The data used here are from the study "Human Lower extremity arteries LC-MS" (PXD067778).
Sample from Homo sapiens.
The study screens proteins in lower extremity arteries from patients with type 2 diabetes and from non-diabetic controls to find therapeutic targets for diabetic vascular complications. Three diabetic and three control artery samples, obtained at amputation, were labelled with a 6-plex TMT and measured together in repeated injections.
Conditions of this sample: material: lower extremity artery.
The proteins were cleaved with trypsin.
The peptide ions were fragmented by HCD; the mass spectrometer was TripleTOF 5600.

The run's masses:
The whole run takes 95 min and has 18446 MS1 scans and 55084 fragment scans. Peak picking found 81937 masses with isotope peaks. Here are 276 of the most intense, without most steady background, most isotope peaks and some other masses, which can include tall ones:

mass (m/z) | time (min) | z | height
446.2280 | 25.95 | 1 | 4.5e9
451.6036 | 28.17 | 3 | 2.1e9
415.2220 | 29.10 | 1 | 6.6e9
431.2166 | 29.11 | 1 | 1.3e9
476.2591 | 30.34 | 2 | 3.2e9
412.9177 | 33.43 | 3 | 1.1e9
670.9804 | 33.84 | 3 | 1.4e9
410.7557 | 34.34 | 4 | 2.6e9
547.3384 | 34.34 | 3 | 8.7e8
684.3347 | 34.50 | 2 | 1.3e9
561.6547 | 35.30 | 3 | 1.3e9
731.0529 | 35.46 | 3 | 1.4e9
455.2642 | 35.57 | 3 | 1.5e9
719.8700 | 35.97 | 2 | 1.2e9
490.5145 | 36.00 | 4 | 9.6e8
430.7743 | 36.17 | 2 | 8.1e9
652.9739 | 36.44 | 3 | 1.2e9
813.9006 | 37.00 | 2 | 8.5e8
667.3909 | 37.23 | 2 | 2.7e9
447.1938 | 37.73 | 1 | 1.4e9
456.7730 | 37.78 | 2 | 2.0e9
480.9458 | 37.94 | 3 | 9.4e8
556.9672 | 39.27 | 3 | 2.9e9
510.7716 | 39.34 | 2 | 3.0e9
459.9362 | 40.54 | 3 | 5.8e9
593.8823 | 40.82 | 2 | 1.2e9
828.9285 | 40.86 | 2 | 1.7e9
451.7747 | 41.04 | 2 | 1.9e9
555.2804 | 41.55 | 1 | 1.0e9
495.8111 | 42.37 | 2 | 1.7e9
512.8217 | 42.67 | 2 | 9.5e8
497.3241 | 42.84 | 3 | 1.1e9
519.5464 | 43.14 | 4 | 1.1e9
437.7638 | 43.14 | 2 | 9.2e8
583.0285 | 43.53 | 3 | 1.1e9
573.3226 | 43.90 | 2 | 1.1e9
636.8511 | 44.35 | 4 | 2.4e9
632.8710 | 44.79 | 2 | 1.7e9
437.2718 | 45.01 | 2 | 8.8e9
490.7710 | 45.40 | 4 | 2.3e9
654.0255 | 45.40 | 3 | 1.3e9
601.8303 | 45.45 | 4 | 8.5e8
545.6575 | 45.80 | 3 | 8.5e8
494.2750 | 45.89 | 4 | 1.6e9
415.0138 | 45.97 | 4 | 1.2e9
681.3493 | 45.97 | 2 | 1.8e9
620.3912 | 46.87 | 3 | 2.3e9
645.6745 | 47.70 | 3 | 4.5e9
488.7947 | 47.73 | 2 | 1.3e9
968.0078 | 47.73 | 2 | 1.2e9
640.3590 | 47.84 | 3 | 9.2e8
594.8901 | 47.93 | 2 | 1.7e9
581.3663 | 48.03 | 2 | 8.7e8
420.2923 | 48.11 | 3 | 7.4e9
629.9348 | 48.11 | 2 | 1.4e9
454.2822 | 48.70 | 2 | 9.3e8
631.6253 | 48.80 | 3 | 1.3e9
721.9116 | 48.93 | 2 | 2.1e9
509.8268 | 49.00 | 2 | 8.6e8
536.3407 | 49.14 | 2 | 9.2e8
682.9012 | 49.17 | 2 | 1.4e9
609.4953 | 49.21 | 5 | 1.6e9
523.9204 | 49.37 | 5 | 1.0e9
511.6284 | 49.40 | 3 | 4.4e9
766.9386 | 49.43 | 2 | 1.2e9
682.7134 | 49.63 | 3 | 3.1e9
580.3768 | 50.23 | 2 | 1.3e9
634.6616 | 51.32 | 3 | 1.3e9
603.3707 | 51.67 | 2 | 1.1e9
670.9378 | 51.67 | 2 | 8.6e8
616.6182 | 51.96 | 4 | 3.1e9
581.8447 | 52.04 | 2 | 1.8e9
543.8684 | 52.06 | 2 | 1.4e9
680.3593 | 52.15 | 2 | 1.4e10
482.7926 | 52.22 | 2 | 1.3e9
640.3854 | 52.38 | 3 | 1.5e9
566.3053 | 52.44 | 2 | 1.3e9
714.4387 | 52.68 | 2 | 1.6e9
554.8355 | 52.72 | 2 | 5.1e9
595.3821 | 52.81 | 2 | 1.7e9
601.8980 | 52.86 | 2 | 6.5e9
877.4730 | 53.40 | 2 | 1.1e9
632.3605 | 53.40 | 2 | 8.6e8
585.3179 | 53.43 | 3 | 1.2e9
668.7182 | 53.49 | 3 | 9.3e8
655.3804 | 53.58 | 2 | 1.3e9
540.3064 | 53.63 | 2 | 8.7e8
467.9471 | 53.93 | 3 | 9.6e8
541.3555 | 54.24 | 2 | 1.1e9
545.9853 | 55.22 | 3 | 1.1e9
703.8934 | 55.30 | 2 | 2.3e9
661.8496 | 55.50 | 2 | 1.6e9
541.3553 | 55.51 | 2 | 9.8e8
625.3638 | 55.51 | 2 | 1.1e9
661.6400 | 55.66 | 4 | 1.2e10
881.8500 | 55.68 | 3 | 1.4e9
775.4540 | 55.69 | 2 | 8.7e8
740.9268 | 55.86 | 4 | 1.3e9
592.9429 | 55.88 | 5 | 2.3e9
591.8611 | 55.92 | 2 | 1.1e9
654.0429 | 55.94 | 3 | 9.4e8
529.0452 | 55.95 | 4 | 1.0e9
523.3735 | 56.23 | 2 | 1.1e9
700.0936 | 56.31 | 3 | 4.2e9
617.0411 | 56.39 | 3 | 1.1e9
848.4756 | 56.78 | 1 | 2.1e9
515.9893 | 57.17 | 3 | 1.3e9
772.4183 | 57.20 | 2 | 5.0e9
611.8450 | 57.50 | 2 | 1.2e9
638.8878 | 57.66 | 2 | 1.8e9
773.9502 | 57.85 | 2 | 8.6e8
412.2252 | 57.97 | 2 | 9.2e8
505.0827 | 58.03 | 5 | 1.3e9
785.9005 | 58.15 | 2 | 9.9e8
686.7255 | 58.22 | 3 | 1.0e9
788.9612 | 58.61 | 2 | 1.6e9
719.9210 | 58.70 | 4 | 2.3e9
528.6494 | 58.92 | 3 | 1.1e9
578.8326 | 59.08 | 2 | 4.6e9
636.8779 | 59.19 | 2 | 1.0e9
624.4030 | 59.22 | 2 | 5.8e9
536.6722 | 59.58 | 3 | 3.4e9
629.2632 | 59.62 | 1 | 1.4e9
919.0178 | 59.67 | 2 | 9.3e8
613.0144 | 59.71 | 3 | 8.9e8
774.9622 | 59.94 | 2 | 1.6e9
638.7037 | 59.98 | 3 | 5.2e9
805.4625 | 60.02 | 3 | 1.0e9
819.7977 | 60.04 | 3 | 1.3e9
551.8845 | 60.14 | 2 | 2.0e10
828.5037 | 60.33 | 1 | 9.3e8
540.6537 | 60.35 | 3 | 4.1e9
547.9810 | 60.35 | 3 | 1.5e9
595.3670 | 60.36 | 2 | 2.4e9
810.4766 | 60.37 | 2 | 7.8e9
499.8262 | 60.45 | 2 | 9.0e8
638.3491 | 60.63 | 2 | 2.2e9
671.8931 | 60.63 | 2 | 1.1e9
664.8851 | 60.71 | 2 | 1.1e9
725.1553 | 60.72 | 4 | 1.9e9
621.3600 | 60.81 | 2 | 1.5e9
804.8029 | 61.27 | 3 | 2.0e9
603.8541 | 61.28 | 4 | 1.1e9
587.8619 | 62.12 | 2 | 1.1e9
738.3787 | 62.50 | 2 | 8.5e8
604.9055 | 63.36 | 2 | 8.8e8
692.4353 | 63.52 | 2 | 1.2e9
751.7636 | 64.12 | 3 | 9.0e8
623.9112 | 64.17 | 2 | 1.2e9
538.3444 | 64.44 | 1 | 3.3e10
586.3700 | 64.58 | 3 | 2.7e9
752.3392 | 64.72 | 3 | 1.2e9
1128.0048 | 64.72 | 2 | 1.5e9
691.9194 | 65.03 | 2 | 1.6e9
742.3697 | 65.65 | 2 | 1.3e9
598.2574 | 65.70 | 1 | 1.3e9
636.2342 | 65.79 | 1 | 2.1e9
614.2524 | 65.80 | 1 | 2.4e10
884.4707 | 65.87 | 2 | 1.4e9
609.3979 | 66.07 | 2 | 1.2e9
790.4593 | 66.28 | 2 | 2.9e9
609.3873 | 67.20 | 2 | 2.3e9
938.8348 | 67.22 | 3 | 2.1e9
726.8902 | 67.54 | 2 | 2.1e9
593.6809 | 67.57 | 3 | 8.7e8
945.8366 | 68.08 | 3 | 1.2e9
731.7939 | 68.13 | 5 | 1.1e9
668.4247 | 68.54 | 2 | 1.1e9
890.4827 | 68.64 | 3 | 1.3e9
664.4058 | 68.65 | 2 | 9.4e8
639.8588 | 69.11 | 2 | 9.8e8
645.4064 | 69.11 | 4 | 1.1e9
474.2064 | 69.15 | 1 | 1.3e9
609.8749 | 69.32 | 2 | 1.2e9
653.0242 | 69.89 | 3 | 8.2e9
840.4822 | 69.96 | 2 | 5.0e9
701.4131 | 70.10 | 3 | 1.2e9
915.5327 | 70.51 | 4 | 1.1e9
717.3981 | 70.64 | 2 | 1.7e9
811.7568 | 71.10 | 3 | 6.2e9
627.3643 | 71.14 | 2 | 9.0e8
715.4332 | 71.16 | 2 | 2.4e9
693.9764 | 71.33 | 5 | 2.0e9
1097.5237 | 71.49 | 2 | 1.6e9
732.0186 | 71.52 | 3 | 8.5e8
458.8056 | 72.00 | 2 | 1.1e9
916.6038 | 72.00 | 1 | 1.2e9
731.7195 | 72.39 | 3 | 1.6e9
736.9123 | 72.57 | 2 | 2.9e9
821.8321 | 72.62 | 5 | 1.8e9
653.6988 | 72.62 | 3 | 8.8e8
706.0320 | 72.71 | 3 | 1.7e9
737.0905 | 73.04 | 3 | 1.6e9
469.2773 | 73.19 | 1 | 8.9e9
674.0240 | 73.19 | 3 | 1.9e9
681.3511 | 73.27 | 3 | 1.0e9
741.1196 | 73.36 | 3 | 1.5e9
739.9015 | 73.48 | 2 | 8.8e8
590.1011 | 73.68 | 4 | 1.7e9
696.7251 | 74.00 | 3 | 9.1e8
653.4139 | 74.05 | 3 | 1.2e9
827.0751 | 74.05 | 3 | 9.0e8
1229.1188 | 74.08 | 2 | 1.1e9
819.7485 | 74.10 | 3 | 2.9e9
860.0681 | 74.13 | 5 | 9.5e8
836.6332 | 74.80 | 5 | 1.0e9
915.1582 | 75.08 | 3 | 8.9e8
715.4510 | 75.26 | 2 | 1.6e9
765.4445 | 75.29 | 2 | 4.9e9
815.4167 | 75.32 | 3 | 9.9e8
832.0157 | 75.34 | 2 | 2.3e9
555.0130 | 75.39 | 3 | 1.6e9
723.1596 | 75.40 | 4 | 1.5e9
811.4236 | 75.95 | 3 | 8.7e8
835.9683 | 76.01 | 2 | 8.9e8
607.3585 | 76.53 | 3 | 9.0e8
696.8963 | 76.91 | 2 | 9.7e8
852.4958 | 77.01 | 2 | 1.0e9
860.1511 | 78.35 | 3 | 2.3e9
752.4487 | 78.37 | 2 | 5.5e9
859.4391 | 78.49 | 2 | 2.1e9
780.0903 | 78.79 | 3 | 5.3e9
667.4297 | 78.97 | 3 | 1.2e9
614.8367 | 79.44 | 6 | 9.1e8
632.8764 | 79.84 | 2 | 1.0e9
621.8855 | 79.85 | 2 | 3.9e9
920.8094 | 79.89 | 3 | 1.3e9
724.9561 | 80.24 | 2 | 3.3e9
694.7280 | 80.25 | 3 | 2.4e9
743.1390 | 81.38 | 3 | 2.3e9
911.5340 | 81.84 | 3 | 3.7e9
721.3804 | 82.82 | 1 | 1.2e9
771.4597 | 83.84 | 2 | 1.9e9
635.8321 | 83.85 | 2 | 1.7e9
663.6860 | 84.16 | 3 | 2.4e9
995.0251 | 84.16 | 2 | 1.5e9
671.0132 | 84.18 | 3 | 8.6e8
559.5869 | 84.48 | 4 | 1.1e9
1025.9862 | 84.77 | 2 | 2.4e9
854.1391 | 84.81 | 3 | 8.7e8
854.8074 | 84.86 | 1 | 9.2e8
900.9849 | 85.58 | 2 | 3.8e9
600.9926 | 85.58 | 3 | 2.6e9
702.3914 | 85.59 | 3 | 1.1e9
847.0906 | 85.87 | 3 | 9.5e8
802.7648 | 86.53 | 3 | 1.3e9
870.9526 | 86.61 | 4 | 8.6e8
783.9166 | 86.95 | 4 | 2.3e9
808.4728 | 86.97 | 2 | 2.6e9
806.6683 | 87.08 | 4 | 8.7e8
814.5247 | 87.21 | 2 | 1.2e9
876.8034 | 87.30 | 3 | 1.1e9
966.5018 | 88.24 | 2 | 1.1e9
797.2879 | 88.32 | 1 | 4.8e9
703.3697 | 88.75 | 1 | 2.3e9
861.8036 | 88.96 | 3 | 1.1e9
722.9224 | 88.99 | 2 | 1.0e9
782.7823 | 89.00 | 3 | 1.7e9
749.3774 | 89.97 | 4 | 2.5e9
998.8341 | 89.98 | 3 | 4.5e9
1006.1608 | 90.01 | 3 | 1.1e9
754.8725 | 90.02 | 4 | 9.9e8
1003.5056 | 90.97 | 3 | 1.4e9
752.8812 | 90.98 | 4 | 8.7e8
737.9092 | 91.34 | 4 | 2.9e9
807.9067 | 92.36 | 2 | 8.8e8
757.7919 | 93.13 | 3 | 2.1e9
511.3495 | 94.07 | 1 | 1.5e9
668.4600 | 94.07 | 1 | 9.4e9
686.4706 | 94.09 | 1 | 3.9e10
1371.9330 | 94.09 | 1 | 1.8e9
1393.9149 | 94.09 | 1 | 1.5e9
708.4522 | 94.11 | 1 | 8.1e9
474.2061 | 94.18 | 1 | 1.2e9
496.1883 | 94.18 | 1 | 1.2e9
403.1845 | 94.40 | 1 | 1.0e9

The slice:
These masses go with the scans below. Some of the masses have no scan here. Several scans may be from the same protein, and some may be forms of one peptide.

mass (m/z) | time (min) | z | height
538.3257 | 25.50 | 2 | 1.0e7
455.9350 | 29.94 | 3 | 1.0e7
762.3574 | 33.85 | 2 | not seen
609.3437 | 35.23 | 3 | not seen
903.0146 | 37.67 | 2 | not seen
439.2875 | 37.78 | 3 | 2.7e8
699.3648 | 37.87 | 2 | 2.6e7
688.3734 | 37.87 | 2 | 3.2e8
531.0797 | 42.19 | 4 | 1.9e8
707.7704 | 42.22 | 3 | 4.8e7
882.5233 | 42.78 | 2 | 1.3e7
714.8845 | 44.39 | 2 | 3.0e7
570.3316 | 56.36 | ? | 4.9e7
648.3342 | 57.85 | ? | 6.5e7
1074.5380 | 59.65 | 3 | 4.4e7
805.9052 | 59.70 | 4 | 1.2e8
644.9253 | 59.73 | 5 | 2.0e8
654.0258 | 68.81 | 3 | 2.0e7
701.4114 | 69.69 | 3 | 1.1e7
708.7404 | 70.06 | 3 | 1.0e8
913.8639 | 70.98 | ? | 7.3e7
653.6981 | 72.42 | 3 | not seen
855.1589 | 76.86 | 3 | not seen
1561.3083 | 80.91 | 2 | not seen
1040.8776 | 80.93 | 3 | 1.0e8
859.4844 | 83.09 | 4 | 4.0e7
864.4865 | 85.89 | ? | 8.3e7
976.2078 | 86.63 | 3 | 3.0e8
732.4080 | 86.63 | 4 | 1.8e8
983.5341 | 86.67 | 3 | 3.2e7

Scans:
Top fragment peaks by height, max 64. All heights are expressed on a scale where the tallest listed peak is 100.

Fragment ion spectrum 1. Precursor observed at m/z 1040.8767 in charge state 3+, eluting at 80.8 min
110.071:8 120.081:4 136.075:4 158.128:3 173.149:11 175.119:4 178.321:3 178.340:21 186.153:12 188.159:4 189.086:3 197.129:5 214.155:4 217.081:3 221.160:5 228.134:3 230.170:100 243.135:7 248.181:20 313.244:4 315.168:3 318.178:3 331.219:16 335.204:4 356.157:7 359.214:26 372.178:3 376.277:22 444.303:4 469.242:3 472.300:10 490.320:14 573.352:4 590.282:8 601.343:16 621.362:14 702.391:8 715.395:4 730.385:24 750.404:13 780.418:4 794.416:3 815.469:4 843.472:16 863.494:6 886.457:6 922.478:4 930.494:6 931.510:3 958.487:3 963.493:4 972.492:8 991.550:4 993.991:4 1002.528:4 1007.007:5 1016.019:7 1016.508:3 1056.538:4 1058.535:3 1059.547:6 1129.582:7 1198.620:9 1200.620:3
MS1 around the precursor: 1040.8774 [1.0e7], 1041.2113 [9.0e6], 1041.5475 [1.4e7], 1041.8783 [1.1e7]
Ion assignments: y1 +K[TMT6plex] at 376.277; y2 +N at 490.320; y3 +M at 621.362; y4 +E at 750.404; y5 +I at 863.494; y6 +Q at 991.550; b1 +[TMT6plex]-E at 359.214; b2 +L at 472.300; b3 +E at 601.343; b4 +E at 730.385; b5 +I at 843.472; b6 +S at 930.494; b7 +E at 1059.547; b14²⁺ at 886.457; b16²⁺ +AT at 972.492; b17²⁺ +S at 1016.019; b19²⁺ +VQ at 1129.582; b8-NH3 at 1198.620; b16-H2O²⁺ at 963.493; b17-H2O²⁺ at 1007.007; b18-H2O²⁺ at 1056.538; a1 at 331.219; a2 at 444.303; a3 at 573.352; a4 at 702.391; int(TS) at 189.086; int(SE) at 217.081; int(VQ) at 228.134; int(LE) at 243.135; int(SVQ) at 315.168; int(LEE) at 372.178; whole tag at 230.170
Top candidate: [TMT6plex]-ELEEISERLEEAGGATSVQIEMNK[TMT6plex]
Match probability: 0.99

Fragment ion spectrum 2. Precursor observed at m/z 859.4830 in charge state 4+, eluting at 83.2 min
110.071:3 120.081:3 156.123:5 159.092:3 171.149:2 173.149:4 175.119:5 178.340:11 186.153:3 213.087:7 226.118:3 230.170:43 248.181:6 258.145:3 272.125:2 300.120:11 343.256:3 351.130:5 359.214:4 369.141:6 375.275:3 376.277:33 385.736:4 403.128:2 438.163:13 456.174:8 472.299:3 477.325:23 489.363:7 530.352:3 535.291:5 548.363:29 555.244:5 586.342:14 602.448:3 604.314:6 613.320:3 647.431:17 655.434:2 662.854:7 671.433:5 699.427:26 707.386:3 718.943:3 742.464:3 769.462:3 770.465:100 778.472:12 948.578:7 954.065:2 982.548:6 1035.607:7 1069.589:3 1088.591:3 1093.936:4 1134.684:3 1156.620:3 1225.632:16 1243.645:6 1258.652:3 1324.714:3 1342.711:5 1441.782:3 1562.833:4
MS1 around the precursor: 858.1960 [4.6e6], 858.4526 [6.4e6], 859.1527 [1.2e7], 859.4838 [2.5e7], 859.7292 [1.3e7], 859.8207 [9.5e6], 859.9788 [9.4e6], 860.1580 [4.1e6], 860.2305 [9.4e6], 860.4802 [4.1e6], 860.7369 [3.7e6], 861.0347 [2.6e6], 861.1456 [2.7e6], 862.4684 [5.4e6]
Ion assignments: y1 +K[TMT6plex] at 376.277; y2 +I at 489.363; y3 +I at 602.448; y10²⁺ at 707.386; b1 +[TMT6plex]-E at 359.214; b6²⁺ at 718.943; b10²⁺ at 954.065; imm. F at 120.081; whole tag at 230.170
Top candidate: [TMT6plex]-EK[TMT6plex]SEFK[TMT6plex]LELDDVTSNMEQIIK[TMT6plex] with a sodium ion in place of a proton (+21.982 Da) (unlocalised)
Match probability: 0.40
Next best: another sequence or form, probability 0.60

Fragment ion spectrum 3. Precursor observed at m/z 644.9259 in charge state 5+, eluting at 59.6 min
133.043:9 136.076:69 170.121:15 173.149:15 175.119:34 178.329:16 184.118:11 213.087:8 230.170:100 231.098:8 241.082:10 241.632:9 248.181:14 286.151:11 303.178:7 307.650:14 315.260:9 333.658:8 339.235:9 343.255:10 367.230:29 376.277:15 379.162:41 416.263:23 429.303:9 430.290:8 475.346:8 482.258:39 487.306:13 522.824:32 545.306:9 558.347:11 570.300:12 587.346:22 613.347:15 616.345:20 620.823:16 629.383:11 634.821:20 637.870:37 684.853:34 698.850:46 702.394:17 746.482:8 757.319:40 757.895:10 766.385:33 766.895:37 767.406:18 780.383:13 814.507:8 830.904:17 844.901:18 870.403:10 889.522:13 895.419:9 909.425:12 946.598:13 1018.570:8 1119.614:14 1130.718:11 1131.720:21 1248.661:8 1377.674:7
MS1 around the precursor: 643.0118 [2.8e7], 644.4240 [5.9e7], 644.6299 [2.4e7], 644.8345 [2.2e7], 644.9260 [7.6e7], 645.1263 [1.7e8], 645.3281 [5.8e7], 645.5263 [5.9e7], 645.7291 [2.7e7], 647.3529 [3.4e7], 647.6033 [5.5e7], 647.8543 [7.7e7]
Ion assignments: y1 +R at 175.119; y2 +Q at 303.178; y3 +L at 416.263; y4 +E at 545.306; y5 +A at 616.345; y6²⁺ +K[TMT6plex] at 487.306; y7²⁺ +A at 522.824; y8²⁺ +E at 587.346; y9²⁺ +T at 637.870; y10²⁺ +E at 702.394; b1 +[TMT6plex]-H at 367.230; b1²⁺ at 184.118; b2 +D at 482.258; b2²⁺ at 241.632; b4 +C[Carbamidomethyl]D at 757.319; b4²⁺ at 379.162; b5 +L at 870.403; b7²⁺ +LR at 570.300; b8²⁺ +E at 634.821; b9²⁺ +Q at 698.850; b10²⁺ +Y at 780.383; b11²⁺ +E at 844.901; b12²⁺ +E at 909.425; y2-NH3 at 286.151; a1 at 339.235; int(ET-H2O) at 213.087; int(ET) at 231.098; int(AK[TMT6plex]) at 429.303; int(EAK[TMT6plex]) at 558.347; int(EAK[TMT6plex]A) at 629.383; imm. C(cam) at 133.043; imm. Y at 136.076; whole tag at 230.170
Top candidate: [TMT6plex]-HDC[Carbamidomethyl]DLLREQYEEETEAK[TMT6plex]AELQR
Match probability: 0.99

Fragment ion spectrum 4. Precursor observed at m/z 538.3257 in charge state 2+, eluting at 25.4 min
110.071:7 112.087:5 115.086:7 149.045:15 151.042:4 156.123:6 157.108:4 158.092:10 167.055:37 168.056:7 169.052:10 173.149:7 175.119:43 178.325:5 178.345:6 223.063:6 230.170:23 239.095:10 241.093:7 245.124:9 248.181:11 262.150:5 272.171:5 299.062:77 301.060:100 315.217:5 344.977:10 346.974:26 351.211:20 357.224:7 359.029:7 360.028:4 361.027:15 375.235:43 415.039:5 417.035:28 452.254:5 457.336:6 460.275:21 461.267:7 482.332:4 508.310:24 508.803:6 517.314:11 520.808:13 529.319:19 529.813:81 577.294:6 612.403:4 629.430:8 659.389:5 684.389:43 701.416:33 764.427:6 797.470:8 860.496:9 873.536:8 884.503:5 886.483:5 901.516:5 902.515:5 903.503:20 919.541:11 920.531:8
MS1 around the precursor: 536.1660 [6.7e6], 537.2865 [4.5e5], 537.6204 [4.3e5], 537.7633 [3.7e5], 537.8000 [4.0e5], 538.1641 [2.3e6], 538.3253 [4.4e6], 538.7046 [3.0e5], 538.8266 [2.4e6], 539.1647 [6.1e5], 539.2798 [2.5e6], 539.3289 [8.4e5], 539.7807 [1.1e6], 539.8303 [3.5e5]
Ion assignments: y1 +R at 175.119; y2 +S at 262.150; y3 +L at 375.235; y5 +SD at 577.294; b4 at 701.416; b4²⁺ at 351.211; y1-H2O at 157.108; y1-NH3 at 158.092; y2-NH3 at 245.124; y3-H2O at 357.224; b2-NH3 at 482.332; b4-NH3 at 684.389; b5-NH3 at 797.470; b6-NH3 at 884.503; precursor-H2O²⁺ at 529.319; precursor-NH3²⁺ at 529.813; imm. R-NH3 at 112.087; whole tag at 230.170
Top candidate: [TMT6plex]-LRSDLSR
Match probability: 0.95

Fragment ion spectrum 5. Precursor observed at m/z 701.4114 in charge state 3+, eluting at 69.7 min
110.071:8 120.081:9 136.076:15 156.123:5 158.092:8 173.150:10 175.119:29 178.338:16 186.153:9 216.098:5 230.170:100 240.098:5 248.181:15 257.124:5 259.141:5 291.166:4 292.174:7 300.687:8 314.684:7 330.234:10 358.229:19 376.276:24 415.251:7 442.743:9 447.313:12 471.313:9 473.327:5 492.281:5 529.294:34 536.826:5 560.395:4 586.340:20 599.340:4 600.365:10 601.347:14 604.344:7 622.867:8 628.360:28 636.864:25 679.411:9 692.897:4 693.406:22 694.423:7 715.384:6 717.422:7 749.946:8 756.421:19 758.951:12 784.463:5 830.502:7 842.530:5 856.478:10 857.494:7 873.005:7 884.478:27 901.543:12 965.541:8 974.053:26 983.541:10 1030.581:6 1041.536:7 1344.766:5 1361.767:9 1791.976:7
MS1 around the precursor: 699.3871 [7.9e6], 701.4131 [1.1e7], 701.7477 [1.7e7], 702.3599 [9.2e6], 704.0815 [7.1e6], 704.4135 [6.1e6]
Ion assignments: y1 +R at 175.119; y5 at 604.344; y6 +I at 717.422; y7 +L at 830.502; y8 +A at 901.543; y9 +E at 1030.581; y10²⁺ +K[TMT6plex] at 694.423; y11²⁺ +E at 758.951; y13²⁺ +LD at 873.005; b1 +[TMT6plex]-Q at 358.229; b2 +L at 471.313; b3 +D at 586.340; b4 +E at 715.384; b5²⁺ +K[TMT6plex] at 536.826; b6²⁺ +E at 601.347; b7²⁺ +A at 636.864; b8²⁺ +L at 693.406; b9²⁺ +I at 749.946; b11²⁺ +SQ at 857.494; y1-NH3 at 158.092; y2-NH3 at 259.141; b7-NH3²⁺ at 628.360; b10-H2O²⁺ at 784.463; a1 at 330.234; whole tag at 230.170
Top candidate: [TMT6plex]-QLDEK[TMT6plex]EALISQLTR
Match probability: 0.99

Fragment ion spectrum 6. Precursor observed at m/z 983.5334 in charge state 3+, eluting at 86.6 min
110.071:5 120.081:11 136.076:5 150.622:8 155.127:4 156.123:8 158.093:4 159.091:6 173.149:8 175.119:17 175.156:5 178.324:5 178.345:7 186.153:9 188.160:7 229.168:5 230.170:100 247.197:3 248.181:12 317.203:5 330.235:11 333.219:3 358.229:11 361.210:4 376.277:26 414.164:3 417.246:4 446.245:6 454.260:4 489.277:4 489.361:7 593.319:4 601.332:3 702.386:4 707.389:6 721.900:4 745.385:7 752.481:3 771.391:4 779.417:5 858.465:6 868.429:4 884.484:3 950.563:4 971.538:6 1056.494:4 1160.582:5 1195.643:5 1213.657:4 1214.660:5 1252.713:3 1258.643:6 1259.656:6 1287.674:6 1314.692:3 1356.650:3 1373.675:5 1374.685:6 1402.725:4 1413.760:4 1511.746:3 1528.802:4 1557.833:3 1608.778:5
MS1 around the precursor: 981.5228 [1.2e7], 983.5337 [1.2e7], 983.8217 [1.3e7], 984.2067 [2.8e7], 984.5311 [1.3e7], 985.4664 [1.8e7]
Ion assignments: y1 +K[TMT6plex] at 376.277; y2 +I at 489.361; y8 at 1213.657; y9 +T at 1314.692; y10 +V at 1413.760; y10²⁺ at 707.389; y11 +D at 1528.802; b1 +[TMT6plex]-S at 317.203; b2 +E at 446.245; b3 +F at 593.319; b4 +K[TMT6plex] at 950.563; y8-H2O at 1195.643; y11-NH3 at 1511.746; imm. F at 120.081; whole tag at 230.170; y8 13C at 1214.660
Top candidate: [TMT6plex]-SEFK[TMT6plex]LELDDVTSNMEQIIK[TMT6plex] plus a sodium ion in place of a proton (+21.982 Da), site not determined
Match probability: 0.90

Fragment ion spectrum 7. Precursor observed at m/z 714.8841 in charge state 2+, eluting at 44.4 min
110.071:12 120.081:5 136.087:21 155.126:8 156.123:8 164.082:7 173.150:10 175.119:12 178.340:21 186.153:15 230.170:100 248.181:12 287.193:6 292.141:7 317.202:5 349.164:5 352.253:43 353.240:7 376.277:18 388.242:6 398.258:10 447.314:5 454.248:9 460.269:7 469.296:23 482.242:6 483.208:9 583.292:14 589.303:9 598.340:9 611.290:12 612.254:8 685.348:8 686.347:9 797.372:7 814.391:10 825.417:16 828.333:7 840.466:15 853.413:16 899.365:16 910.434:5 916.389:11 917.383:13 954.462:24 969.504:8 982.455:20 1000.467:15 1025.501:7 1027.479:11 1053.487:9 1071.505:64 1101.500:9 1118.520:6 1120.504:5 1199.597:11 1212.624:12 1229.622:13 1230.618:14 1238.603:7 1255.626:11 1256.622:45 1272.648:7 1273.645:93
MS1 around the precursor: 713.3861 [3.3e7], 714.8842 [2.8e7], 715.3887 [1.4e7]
Ion assignments: y1 +K[TMT6plex] at 376.277; y2 +A at 447.314; y3 +E[Cation:Na] at 598.340; y5 +LE at 840.466; y6 +E at 969.504; b3 +[TMT6plex]-TEE at 589.303; b6 +LEE[Cation:Na] at 982.455; b7 +A at 1053.487; a6 at 954.462; a7 at 1025.501; whole tag at 230.170
Top candidate: [TMT6plex]-TEELEEAK[TMT6plex] with a sodium ion in place of a proton (+21.982 Da); the site is not settled
Match probability: 0.40
Next best: another sequence or form, probability 0.60

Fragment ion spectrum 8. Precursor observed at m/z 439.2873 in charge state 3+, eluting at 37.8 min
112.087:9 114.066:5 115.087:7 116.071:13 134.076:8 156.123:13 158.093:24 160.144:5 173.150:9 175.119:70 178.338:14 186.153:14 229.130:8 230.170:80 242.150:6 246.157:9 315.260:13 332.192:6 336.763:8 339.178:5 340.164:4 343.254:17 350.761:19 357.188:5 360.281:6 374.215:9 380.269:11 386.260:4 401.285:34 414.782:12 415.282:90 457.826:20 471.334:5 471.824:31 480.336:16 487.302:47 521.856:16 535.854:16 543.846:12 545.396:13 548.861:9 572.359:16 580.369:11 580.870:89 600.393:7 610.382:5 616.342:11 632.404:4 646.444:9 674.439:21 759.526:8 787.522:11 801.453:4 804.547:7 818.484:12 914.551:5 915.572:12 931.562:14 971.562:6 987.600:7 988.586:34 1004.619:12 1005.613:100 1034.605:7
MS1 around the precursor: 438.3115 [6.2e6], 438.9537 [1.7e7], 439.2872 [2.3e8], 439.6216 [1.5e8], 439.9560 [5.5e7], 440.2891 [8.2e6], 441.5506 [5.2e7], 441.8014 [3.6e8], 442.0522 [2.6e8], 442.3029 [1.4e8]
Ion assignments: y1 +R at 175.119; y2 +A at 246.157; y3 +Q at 374.215; y4 +L at 487.302; y5 +E at 616.342; b1 +[TMT6plex]-I at 343.254; b2²⁺ +K[TMT6plex] at 350.761; b3²⁺ +E at 415.282; b4²⁺ +L at 471.824; b5²⁺ +Q at 535.854; y1-NH3 at 158.093; y2-NH3 at 229.130; y3-NH3 at 357.188; a1 at 315.260; int(K[TMT6plex]EL) at 600.393; imm. R-NH3 at 112.087; whole tag at 230.170
Top candidate: [TMT6plex]-IK[TMT6plex]ELQAR
Match probability: 0.50
Next best: [TMT6plex]-LK[TMT6plex]ELQAR, probability 0.50

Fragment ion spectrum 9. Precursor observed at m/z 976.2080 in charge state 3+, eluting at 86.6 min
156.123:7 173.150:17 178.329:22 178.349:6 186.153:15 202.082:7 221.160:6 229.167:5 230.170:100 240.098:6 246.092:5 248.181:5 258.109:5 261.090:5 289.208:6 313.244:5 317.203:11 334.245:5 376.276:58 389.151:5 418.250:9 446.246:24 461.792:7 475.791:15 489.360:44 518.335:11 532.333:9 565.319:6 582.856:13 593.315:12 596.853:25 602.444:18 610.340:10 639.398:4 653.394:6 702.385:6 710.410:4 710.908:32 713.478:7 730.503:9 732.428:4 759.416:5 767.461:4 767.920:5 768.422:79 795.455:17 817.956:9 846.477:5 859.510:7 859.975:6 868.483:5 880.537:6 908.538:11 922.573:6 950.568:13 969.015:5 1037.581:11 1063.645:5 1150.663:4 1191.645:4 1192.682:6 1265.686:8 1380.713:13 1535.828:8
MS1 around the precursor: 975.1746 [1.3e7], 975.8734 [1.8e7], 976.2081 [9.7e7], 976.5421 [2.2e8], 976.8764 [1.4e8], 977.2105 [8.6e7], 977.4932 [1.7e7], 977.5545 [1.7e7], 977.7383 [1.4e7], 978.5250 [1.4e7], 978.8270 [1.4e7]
Against scan 6, the neutral mass is about 21.98 Da lighter. The peaks in common include that scan's b1, b2, b3, b4, y1 and y2.
Ion assignments: y1 +K[TMT6plex] at 376.276; y2 +I at 489.360; y3 +I at 602.444; y4 +Q at 730.503; b1 +[TMT6plex]-S at 317.203; b2 +E at 446.246; b3 +F at 593.315; b4 +K[TMT6plex] at 950.568; b4²⁺ at 475.791; b5²⁺ +L at 532.333; b6²⁺ +E at 596.853; b7²⁺ +L at 653.394; b8²⁺ +D at 710.908; b9 +D at 1535.828; b9²⁺ at 768.422; b10²⁺ +V at 817.956; b11²⁺ +T at 868.483; b13²⁺ +SN at 969.015; y4-NH3 at 713.478; b9-H2O²⁺ at 759.416; a1 at 289.208; a2 at 418.250; a3 at 565.319; a4 at 922.573; int(SN) at 202.082; int(EQ-H2O) at 240.098; int(NM) at 246.092; int(EQ) at 258.109; int(ME) at 261.090; int(MEQ) at 389.151; whole tag at 230.170
Top candidate: [TMT6plex]-SEFK[TMT6plex]LELDDVTSNMEQIIK[TMT6plex]
Match probability: 0.99

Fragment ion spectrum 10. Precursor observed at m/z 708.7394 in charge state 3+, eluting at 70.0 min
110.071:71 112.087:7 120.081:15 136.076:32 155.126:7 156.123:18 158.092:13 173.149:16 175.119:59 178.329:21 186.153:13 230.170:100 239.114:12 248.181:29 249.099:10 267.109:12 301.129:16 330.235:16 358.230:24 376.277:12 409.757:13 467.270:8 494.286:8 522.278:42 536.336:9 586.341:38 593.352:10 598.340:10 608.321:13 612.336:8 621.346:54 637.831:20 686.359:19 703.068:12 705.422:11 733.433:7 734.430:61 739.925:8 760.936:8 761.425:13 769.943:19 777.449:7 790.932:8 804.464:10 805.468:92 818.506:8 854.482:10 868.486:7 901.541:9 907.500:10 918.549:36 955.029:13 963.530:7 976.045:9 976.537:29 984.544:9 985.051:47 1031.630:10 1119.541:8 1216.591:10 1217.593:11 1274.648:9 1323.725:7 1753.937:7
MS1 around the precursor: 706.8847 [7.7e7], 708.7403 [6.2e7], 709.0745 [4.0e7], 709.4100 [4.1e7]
Relative to scan 5, the neutral mass is about 21.98 Da heavier. The peaks in common include that scan's b1, b3, y1 and y8. Shifted by that mass, divided by the ion's charge: scan 5's b6²⁺ to 612.336, b9²⁺ to 760.936, b11²⁺ to 868.486, y10²⁺ to 705.422, y11²⁺ to 769.943.
Ion assignments: y1 +R at 175.119; y8 at 901.541; y10²⁺ +K[TMT6plex]E[Cation:Na] at 705.422; y11²⁺ +E at 769.943; b1 +[TMT6plex]-Q at 358.230; b3 +LD at 586.341; b6²⁺ +EK[TMT6plex]E[Cation:Na] at 612.336; b9²⁺ +ALI at 760.936; b10²⁺ +S at 804.464; b11²⁺ +Q at 868.486; y1-NH3 at 158.092; y11-NH3²⁺ at 761.425; a1 at 330.235; precursor-NH3³⁺ at 703.068; imm. R-NH3 at 112.087; whole tag at 230.170
Top candidate: [TMT6plex]-QLDEK[TMT6plex]EALISQLTR plus a sodium ion in place of a proton (+21.982 Da), site not determined
Match probability: 0.90

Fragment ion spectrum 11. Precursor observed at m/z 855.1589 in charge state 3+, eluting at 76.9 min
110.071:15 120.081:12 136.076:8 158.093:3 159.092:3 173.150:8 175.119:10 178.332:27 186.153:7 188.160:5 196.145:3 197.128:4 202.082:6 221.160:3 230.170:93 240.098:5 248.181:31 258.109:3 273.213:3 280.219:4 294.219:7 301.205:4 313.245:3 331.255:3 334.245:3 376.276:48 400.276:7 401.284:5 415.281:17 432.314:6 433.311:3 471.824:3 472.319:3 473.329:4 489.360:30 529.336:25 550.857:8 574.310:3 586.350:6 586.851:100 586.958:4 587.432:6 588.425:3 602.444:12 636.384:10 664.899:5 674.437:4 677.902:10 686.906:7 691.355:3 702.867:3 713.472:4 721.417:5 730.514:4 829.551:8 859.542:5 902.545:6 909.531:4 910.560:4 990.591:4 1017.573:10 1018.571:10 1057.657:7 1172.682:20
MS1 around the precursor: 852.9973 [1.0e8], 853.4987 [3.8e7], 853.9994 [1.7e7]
Compared with scan 9, this peptide measures about 363.15 Da lighter. Recurring here: scan 9's y1, y2, y3 and y4. Moved by the same mass, divided by the ion's charge: that scan's b4 to 587.432 (b1 here), b4²⁺ to 294.219 (b1²⁺ here), b6²⁺ to 415.281 (b3²⁺ here), b7²⁺ to 471.824 (b4²⁺ here), b8²⁺ to 529.336 (b5²⁺ here).
Ion assignments: y1 +K[TMT6plex] at 376.276; y2 +I at 489.360; y3 +I at 602.444; y4 +Q at 730.514; y5 +E at 859.542; y6 +M at 990.591; b1 +[TMT6plex]-K[TMT6plex] at 587.432; b1²⁺ at 294.219; b3 +LE at 829.551; b3²⁺ at 415.281; b4²⁺ +L at 471.824; b5 +D at 1057.657; b5²⁺ at 529.336; b6 +D at 1172.682; b6²⁺ at 586.851; b7²⁺ +V at 636.384; b8²⁺ +T at 686.906; y4-NH3 at 713.472; b8-H2O²⁺ at 677.902; b9-H2O²⁺ at 721.417; int(SN) at 202.082; int(EQ-H2O) at 240.098; int(EQ) at 258.109; whole tag at 230.170
Top candidate: [TMT6plex]-K[TMT6plex]LELDDVTSNMEQIIK[TMT6plex]
Match probability: 0.99

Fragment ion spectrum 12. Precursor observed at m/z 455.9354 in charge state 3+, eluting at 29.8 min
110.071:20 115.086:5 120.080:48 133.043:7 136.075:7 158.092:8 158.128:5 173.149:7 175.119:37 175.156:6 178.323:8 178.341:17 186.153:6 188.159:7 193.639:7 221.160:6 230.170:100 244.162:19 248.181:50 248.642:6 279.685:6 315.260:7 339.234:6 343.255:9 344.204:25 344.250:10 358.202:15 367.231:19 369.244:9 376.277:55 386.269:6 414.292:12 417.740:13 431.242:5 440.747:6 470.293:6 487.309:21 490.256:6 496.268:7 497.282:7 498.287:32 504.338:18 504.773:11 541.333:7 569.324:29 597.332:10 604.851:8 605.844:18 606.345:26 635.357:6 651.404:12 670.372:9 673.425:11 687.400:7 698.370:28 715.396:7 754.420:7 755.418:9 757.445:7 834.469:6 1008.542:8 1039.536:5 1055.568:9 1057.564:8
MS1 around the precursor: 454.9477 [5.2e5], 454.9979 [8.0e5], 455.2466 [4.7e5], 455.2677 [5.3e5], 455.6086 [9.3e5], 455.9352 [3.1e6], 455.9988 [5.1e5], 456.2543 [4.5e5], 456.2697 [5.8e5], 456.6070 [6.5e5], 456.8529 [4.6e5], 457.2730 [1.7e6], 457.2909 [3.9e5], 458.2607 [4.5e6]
Ion assignments: y1 +K[TMT6plex] at 376.277; y2 +Q at 504.338; y3 +F at 651.404; b1 +[TMT6plex]-R at 386.269; b1²⁺ at 193.639; b4 +EAE at 715.396; b4²⁺ at 358.202; b2-NH3 at 498.287; b3-NH3 at 569.324; b4-NH3 at 698.370; a4 at 687.400; imm. F at 120.080; whole tag at 230.170
Top candidate: [TMT6plex]-REAEFQK[TMT6plex]
Match probability: 0.98

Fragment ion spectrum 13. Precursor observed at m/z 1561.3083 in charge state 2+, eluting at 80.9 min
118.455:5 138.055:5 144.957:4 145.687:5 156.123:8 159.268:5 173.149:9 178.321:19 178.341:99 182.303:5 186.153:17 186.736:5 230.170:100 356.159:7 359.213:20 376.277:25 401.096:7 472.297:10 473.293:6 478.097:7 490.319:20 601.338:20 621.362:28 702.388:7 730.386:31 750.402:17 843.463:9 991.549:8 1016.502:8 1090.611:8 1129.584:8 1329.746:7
Ion assignments: y1 +K[TMT6plex] at 376.277; y2 +N at 490.319; y3 +M at 621.362; y4 +E at 750.402; y6 +QI at 991.549; y7 +V at 1090.611; b1 +[TMT6plex]-E at 359.213; b2 +L at 472.297; b3 +E at 601.338; b4 +E at 730.386; b5 +I at 843.463; b19²⁺ at 1129.584; y2-NH3 at 473.293; a4 at 702.388; whole tag at 230.170
Top candidate: [TMT6plex]-ELEEISERLEEAGGATSVQIEMNK[TMT6plex] picked at isotope +1
Match probability: 0.99

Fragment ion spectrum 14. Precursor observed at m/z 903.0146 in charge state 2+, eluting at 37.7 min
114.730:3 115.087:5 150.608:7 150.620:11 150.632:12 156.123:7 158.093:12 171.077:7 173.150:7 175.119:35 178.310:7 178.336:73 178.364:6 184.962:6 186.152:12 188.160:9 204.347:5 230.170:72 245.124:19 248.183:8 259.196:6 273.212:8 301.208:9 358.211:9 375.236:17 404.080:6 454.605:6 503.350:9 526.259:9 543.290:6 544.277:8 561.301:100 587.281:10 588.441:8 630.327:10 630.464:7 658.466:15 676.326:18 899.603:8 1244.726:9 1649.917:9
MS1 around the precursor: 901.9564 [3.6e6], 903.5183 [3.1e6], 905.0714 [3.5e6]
Ion assignments: y1 +R at 175.119; y3 +LS at 375.236; y5 +GE at 561.301; y6 +N[Deamidated] at 676.326; b1 +[TMT6plex]-A at 301.208; b2 +K[TMT6plex] at 658.466; b4 +LQ at 899.603; b7 +TEN[Deamidated] at 1244.726; y1-NH3 at 158.093; y2-NH3 at 245.124; y3-NH3 at 358.211; y5-H2O at 543.290; y5-NH3 at 544.277; a1 at 273.212; whole tag at 230.170
Top candidate: [TMT6plex]-AK[TMT6plex]LQTEN[Deamidated]GELSR
Match probability: 0.90

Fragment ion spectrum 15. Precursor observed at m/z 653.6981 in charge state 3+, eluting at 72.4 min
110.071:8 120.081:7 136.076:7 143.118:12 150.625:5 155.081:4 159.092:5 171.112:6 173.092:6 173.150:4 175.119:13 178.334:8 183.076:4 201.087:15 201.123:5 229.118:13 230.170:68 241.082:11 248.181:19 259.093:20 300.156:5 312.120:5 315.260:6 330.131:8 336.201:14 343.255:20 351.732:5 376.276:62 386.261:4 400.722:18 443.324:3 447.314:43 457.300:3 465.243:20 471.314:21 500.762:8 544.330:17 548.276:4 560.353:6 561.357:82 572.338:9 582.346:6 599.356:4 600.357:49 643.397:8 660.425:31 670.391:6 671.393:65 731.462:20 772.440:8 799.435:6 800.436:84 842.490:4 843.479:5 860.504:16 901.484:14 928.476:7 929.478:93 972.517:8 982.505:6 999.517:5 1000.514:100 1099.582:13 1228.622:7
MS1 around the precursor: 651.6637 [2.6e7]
Ion assignments: y1 +K[TMT6plex] at 376.276; y2 +A at 447.314; y3 +N at 561.357; y4 +V at 660.425; y5 +A at 731.462; y6 +E at 860.504; b1 +[TMT6plex]-L at 343.255; b2 +Q at 471.314; b3 +E at 600.357; b4 +A at 671.393; b5 +E at 800.436; b6 +E at 929.478; b7 +A at 1000.514; b8 +V at 1099.582; b9 +E at 1228.622; y3-NH3 at 544.330; y4-NH3 at 643.397; y6-H2O at 842.490; y6-NH3 at 843.479; b3-H2O at 582.346; b7-H2O at 982.505; a1 at 315.260; a5 at 772.440; a6 at 901.484; a7 at 972.517; int(AV-CO) at 143.118; int(AV) at 171.112; int(EA-CO) at 173.092; int(EA-H2O) at 183.076; int(EA) at 201.087; int(VE-CO) at 201.123; int(VE) at 229.118; int(EE-H2O) at 241.082; int(EE) at 259.093; int(EAV) at 300.156; int(EAE-H2O) at 312.120; int(EAE) at 330.131; whole tag at 230.170
Top candidate: [TMT6plex]-LQEAEEAVEAVNAK[TMT6plex]
Match probability: 0.99

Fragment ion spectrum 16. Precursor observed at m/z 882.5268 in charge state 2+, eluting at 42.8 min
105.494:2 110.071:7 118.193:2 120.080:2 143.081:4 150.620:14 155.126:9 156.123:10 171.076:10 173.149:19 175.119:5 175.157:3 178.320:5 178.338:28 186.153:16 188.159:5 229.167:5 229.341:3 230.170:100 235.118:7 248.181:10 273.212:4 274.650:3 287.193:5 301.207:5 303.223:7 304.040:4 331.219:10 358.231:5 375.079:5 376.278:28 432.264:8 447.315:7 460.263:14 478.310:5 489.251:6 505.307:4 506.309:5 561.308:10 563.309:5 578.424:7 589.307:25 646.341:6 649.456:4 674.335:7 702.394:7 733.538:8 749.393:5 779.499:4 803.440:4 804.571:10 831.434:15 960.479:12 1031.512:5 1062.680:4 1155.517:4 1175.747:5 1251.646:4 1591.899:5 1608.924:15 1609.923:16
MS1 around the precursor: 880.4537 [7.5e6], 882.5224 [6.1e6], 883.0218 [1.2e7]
Ion assignments: y1 +K[TMT6plex] at 376.278; y2 +K[TMT6plex] at 733.538; y3 +A at 804.571; y6 +LEE at 1175.747; b1 +[TMT6plex]-T at 331.219; b2 +E at 460.263; b3 +E at 589.307; b4 +L at 702.394; b5 +E at 831.434; b6 +E at 960.479; b7 +A at 1031.512; a1 at 303.223; a2 at 432.264; a3 at 561.308; a5 at 803.440; whole tag at 230.170
Top candidate: [TMT6plex]-TEELEEAK[TMT6plex]K[TMT6plex]
Match probability: 0.99

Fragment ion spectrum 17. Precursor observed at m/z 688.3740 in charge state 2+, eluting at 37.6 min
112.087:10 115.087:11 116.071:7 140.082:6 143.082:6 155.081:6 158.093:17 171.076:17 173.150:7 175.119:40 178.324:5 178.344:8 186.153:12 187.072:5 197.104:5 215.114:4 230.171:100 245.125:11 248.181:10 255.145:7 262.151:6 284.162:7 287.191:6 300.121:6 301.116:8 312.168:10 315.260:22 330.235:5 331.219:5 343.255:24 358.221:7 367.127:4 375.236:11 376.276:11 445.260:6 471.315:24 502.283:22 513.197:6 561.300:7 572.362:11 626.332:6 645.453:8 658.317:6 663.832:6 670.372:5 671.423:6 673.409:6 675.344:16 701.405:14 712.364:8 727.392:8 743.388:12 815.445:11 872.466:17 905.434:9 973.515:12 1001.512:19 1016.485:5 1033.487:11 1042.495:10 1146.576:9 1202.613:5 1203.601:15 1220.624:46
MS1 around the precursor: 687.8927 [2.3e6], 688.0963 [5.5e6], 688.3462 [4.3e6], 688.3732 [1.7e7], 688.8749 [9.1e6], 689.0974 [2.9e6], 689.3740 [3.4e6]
Relative to scan 14, this peptide measures about 429.28 Da lighter. Shared peaks include that scan's y1, y3 and y5. Moved by the same mass: that scan's b7 to 815.445 (b5 here).
Ion assignments: y1 +R at 175.119; y2 +S at 262.151; y3 +L at 375.236; y5 +GE at 561.300; y6 +N at 675.344; y8 +TE at 905.434; y9 +Q at 1033.487; b1 +[TMT6plex]-L at 343.255; b2 +Q at 471.315; b3 +T at 572.362; b4 +E at 701.405; b5 +N at 815.445; b6 +G at 872.466; b7 +E at 1001.512; y1-NH3 at 158.093; y2-NH3 at 245.125; y6-NH3 at 658.317; a1 at 315.260; a4 at 673.409; a7 at 973.515; int(ENG) at 301.116; imm. R-NH3 at 112.087; whole tag at 230.171
Top candidate: [TMT6plex]-LQTENGELSR
Match probability: 0.99

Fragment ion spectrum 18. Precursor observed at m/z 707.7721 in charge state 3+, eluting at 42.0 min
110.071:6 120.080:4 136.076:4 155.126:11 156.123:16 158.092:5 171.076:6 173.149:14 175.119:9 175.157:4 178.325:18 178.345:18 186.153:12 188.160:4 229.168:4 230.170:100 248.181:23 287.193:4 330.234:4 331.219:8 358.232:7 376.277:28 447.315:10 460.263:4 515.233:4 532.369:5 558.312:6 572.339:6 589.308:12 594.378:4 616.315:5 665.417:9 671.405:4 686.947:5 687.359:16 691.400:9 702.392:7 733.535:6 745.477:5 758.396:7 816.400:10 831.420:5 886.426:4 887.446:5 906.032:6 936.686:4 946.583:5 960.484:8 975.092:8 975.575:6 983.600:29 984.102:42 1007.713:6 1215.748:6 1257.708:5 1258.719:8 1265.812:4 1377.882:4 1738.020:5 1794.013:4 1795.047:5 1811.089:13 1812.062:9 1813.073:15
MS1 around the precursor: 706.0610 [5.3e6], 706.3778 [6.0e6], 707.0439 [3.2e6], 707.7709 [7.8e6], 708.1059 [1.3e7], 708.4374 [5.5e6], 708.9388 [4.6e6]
Relative to scan 16, this peptide measures about 357.26 Da heavier. Shared peaks include that scan's b1, b2, b3, b4, b5, b6, y1 and y2.
Ion assignments: y1 +K[TMT6plex] at 376.277; y2 +K[TMT6plex] at 733.535; b1 +[TMT6plex]-T at 331.219; b2 +E at 460.263; b3 +E at 589.308; b4 +L at 702.392; b5 +E at 831.420; b6 +E at 960.484; whole tag at 230.170
Top candidate: [TMT6plex]-TEELEEAK[TMT6plex]K[TMT6plex]K[TMT6plex]
Match probability: 0.90

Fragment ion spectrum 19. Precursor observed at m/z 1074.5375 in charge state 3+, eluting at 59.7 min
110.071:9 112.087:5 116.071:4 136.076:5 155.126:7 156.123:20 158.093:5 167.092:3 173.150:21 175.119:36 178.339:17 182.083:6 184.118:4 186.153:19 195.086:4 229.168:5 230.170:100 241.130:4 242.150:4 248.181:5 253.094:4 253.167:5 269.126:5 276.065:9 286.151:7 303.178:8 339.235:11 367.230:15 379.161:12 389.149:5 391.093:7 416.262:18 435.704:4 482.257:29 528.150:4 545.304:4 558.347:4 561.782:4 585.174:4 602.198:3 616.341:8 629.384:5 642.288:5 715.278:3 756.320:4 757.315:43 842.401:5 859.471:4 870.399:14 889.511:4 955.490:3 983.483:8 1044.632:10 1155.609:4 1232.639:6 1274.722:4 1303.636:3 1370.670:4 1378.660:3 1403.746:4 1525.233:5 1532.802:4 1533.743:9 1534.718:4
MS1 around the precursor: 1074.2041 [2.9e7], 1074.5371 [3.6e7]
Ion assignments: y1 +R at 175.119; y2 +Q at 303.178; y3 +L at 416.262; y4 +E at 545.304; y5 +A at 616.341; y7 +AK[TMT6plex] at 1044.632; y9 +TE at 1274.722; y11 +EE at 1532.802; y18²⁺ at 1232.639; b1 +[TMT6plex]-H at 367.230; b1²⁺ at 184.118; b2 +D at 482.257; b3 +C[Carbamidomethyl] at 642.288; b4 +D at 757.315; b4²⁺ at 379.161; b5 +L at 870.399; b5²⁺ at 435.704; b6 +L at 983.483; y1-NH3 at 158.093; y2-NH3 at 286.151; b7-NH3²⁺ at 561.782; a1 at 339.235; a5 at 842.401; a6 at 955.490; int(LQ) at 242.150; int(DC[Carbamidomethyl]) at 276.065; int(C[Carbamidomethyl]DL) at 389.149; int(DC[Carbamidomethyl]D) at 391.093; int(EAK[TMT6plex]) at 558.347; int(EAK[TMT6plex]A) at 629.384; imm. H at 110.071; imm. R-NH3 at 112.087; imm. Y at 136.076; whole tag at 230.170
Top candidate: [TMT6plex]-HDC[Carbamidomethyl]DLLREQYEEETEAK[TMT6plex]AELQR picked at isotope +1
Match probability: 0.95

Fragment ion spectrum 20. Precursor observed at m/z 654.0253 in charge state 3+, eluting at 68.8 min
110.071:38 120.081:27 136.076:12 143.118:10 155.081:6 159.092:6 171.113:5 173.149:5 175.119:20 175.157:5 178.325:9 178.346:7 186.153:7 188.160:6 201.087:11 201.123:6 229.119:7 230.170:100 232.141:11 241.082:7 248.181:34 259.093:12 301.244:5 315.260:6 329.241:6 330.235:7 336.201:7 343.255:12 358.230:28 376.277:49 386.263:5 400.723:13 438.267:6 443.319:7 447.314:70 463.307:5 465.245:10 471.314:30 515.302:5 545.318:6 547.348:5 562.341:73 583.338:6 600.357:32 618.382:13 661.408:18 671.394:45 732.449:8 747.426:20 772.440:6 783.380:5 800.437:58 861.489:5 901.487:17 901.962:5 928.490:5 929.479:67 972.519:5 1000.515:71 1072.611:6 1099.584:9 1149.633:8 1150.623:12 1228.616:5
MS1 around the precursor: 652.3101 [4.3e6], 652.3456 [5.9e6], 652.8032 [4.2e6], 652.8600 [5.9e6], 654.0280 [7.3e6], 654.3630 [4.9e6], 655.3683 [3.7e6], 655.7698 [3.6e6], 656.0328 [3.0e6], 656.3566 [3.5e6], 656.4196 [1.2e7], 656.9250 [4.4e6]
Against scan 15, the neutral mass is about 0.98 Da heavier. Shared peaks include scan 15's b3, b4, b5, b6, b7, b8, y1 and y2. Moved by the same mass: scan 15's y3 to 562.341, y4 to 661.408, y5 to 732.449, y6 to 861.489.
Ion assignments: y1 +K[TMT6plex] at 376.277; y2 +A at 447.314; y3 +N[Deamidated] at 562.341; y4 +V at 661.408; y5 +A at 732.449; y6 +E at 861.489; b1 +[TMT6plex]-L at 343.255; b2 +Q at 471.314; b3 +E at 600.357; b4 +A at 671.394; b5 +E at 800.437; b6 +E at 929.479; b7 +A at 1000.515; b8 +V at 1099.584; y3-NH3 at 545.318; a1 at 315.260; a2 at 443.319; a5 at 772.440; a6 at 901.487; a7 at 972.519; int(AV-CO) at 143.118; int(AV) at 171.113; int(EA) at 201.087; int(VE-CO) at 201.123; int(VE) at 229.119; int(EE-H2O) at 241.082; int(EE) at 259.093; whole tag at 230.170
Top candidate: [TMT6plex]-LQEAEEAVEAVN[Deamidated]AK[TMT6plex]
Match probability: 0.99

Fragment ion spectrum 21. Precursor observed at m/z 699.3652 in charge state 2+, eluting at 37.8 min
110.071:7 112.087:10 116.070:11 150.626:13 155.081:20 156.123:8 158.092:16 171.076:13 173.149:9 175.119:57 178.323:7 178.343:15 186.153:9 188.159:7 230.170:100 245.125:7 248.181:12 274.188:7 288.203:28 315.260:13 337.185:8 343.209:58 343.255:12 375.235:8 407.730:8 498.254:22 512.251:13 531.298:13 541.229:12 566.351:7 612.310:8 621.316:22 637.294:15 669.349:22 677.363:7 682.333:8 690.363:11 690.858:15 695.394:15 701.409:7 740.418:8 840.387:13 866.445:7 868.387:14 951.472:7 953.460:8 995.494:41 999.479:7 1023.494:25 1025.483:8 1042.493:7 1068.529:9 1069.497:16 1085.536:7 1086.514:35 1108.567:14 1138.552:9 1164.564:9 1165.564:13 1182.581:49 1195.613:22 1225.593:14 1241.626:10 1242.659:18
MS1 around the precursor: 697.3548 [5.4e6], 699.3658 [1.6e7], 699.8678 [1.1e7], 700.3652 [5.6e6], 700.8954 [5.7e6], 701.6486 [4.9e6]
Ion assignments: y1 +R at 175.119; y3 +LS at 375.235; b1 +[TMT6plex]-L at 343.255; b7 at 1023.494; y1-NH3 at 158.092; y2-NH3 at 245.125; a1 at 315.260; a7 at 995.494; precursor-H2O²⁺ at 690.363; precursor-NH3²⁺ at 690.858; imm. R-NH3 at 112.087; whole tag at 230.170
Top candidate: [TMT6plex]-LQTENGELSR with a sodium ion in place of a proton (+21.982 Da); the site is not settled
Match probability: 0.40
Next best: another sequence or form, probability 0.60

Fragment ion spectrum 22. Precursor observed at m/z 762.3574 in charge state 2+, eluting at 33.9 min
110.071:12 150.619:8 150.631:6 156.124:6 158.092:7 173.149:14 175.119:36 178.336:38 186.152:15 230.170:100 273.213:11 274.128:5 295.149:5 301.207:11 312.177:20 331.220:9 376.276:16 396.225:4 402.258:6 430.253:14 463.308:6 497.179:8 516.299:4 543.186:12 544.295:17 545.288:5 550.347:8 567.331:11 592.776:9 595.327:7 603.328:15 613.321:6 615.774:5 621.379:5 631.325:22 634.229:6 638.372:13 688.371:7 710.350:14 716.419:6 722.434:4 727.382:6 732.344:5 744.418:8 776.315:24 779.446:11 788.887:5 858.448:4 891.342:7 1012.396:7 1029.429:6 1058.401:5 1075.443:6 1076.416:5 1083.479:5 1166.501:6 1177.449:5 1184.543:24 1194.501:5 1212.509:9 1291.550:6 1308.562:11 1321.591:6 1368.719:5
Ion assignments: y1 +R at 175.119; y2 +H at 312.177; b1 +[TMT6plex]-T at 331.220; b3 +LE[Cation:Na] at 595.327; b4 +D at 710.350; b7 +QMN at 1083.479; y1-NH3 at 158.092; y2-NH3 at 295.149; a3 at 567.331; imm. H at 110.071; whole tag at 230.170
Top candidate: [TMT6plex]-TLEDQMNEHR, carrying a sodium ion in place of a proton (+21.982 Da) at an undetermined site
Match probability: 0.90

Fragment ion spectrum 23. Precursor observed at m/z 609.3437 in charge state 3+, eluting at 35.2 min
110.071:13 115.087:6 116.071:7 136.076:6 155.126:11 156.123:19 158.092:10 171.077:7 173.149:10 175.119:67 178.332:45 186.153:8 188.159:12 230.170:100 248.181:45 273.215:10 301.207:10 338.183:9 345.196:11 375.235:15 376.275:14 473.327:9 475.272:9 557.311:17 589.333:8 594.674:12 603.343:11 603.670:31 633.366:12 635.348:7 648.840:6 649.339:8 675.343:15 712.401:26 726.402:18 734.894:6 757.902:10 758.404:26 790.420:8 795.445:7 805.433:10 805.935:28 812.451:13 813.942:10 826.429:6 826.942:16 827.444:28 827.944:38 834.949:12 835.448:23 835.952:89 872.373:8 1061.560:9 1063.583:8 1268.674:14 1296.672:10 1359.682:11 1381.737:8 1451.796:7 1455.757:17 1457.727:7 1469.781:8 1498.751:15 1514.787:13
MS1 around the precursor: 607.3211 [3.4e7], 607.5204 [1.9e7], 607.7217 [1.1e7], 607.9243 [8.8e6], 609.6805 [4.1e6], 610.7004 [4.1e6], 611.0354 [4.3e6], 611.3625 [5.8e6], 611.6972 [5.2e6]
Ion assignments: y1 +R at 175.119; y3 +LS at 375.235; y6 +NGE at 675.343; b1 +[TMT6plex]-A at 301.207; b7²⁺ at 633.366; b9 +GE at 1451.796; b9²⁺ at 726.402; y1-NH3 at 158.092; a1 at 273.215; precursor-H2O³⁺ at 603.343; precursor-NH3³⁺ at 603.670; whole tag at 230.170
Top candidate: [TMT6plex]-AK[TMT6plex]LQTENGELSR, carrying a sodium ion in place of a proton (+21.982 Da) at an undetermined site
Match probability: 0.40
Next best: another sequence or form, probability 0.60

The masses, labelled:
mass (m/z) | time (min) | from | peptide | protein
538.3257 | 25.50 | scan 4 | [TMT6plex]-LRSDLSR | MYH7 (or a close relative)
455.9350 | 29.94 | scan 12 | [TMT6plex]-REAEFQK[TMT6plex] | MYH7 (or a close relative)
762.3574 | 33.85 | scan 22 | [TMT6plex]-TLEDQMNEHR, carrying a sodium ion in place of a proton (+21.982 Da) at an undetermined site | MYH7
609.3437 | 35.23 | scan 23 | [TMT6plex]-AK[TMT6plex]LQTENGELSR, carrying a sodium ion in place of a proton (+21.982 Da) at an undetermined site (only a guess) | MYH7, if the peptide is right
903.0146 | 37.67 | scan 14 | [TMT6plex]-AK[TMT6plex]LQTEN[Deamidated]GELSR | MYH7
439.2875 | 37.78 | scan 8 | [TMT6plex]-IK[TMT6plex]ELQAR (I or L uncertain) | MYH7 (or a close relative)
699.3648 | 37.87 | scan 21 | [TMT6plex]-LQTENGELSR + a sodium ion in place of a proton (+21.982 Da) (site open) (only a guess) | MYH7, if the peptide is right
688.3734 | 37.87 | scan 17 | [TMT6plex]-LQTENGELSR | MYH7
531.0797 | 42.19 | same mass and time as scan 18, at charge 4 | [TMT6plex]-TEELEEAK[TMT6plex]K[TMT6plex]K[TMT6plex] | MYH7 (or a close relative)
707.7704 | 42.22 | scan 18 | [TMT6plex]-TEELEEAK[TMT6plex]K[TMT6plex]K[TMT6plex] | MYH7 (or a close relative)
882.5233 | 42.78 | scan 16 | [TMT6plex]-TEELEEAK[TMT6plex]K[TMT6plex] | MYH7 (or a close relative)
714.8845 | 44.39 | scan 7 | [TMT6plex]-TEELEEAK[TMT6plex] + a sodium ion in place of a proton (+21.982 Da) (site open) (only a guess) | MYH7 (or a close relative), if the peptide is right
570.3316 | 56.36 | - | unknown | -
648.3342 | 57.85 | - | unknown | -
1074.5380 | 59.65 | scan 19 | [TMT6plex]-HDC[Carbamidomethyl]DLLREQYEEETEAK[TMT6plex]AELQR picked at isotope +1 | MYH7 (or a close relative)
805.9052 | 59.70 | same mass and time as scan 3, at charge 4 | [TMT6plex]-HDC[Carbamidomethyl]DLLREQYEEETEAK[TMT6plex]AELQR | MYH7 (or a close relative)
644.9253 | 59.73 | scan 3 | [TMT6plex]-HDC[Carbamidomethyl]DLLREQYEEETEAK[TMT6plex]AELQR | MYH7 (or a close relative)
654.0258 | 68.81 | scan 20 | [TMT6plex]-LQEAEEAVEAVN[Deamidated]AK[TMT6plex] | MYH7
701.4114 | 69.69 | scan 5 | [TMT6plex]-QLDEK[TMT6plex]EALISQLTR | MYH7
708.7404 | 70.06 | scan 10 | [TMT6plex]-QLDEK[TMT6plex]EALISQLTR, carrying a sodium ion in place of a proton (+21.982 Da) at an undetermined site | MYH7
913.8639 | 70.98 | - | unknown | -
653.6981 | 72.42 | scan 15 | [TMT6plex]-LQEAEEAVEAVNAK[TMT6plex] | MYH7
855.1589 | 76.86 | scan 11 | [TMT6plex]-K[TMT6plex]LELDDVTSNMEQIIK[TMT6plex] | MYH7 (or a close relative)
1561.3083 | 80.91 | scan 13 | [TMT6plex]-ELEEISERLEEAGGATSVQIEMNK[TMT6plex] picked at isotope +1 | MYH7 (or a close relative)
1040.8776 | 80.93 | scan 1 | [TMT6plex]-ELEEISERLEEAGGATSVQIEMNK[TMT6plex] | MYH7 (or a close relative)
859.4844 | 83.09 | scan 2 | [TMT6plex]-EK[TMT6plex]SEFK[TMT6plex]LELDDVTSNMEQIIK[TMT6plex], carrying a sodium ion in place of a proton (+21.982 Da) at an undetermined site (only a guess) | MYH7 (or a close relative), if the peptide is right
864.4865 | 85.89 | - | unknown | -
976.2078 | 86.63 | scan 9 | [TMT6plex]-SEFK[TMT6plex]LELDDVTSNMEQIIK[TMT6plex] | MYH7 (or a close relative)
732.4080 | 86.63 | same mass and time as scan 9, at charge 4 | [TMT6plex]-SEFK[TMT6plex]LELDDVTSNMEQIIK[TMT6plex] | MYH7 (or a close relative)
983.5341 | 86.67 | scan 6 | [TMT6plex]-SEFK[TMT6plex]LELDDVTSNMEQIIK[TMT6plex] + a sodium ion in place of a proton (+21.982 Da) (site open) | MYH7 (or a close relative)

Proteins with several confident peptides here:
- Scans 1, 3, 4, 5, 6, 8, 9, 10, 11, 12, 13, 14, 15, 16, 17, 18, 19, 20 and 22: 14 peptides of Myosin-7 (MYH7, P12883). These scans cover residues 1108-1114, 1135-1165, 1167-1173, 1222-1240, 1251-1260, 1278-1303, 1338-1359, 1383-1392 and 1397-1410 of its 1935 residues. 9 of the peptides could also come from a close relative. Scans 2, 7, 21 and 23 may belong here too.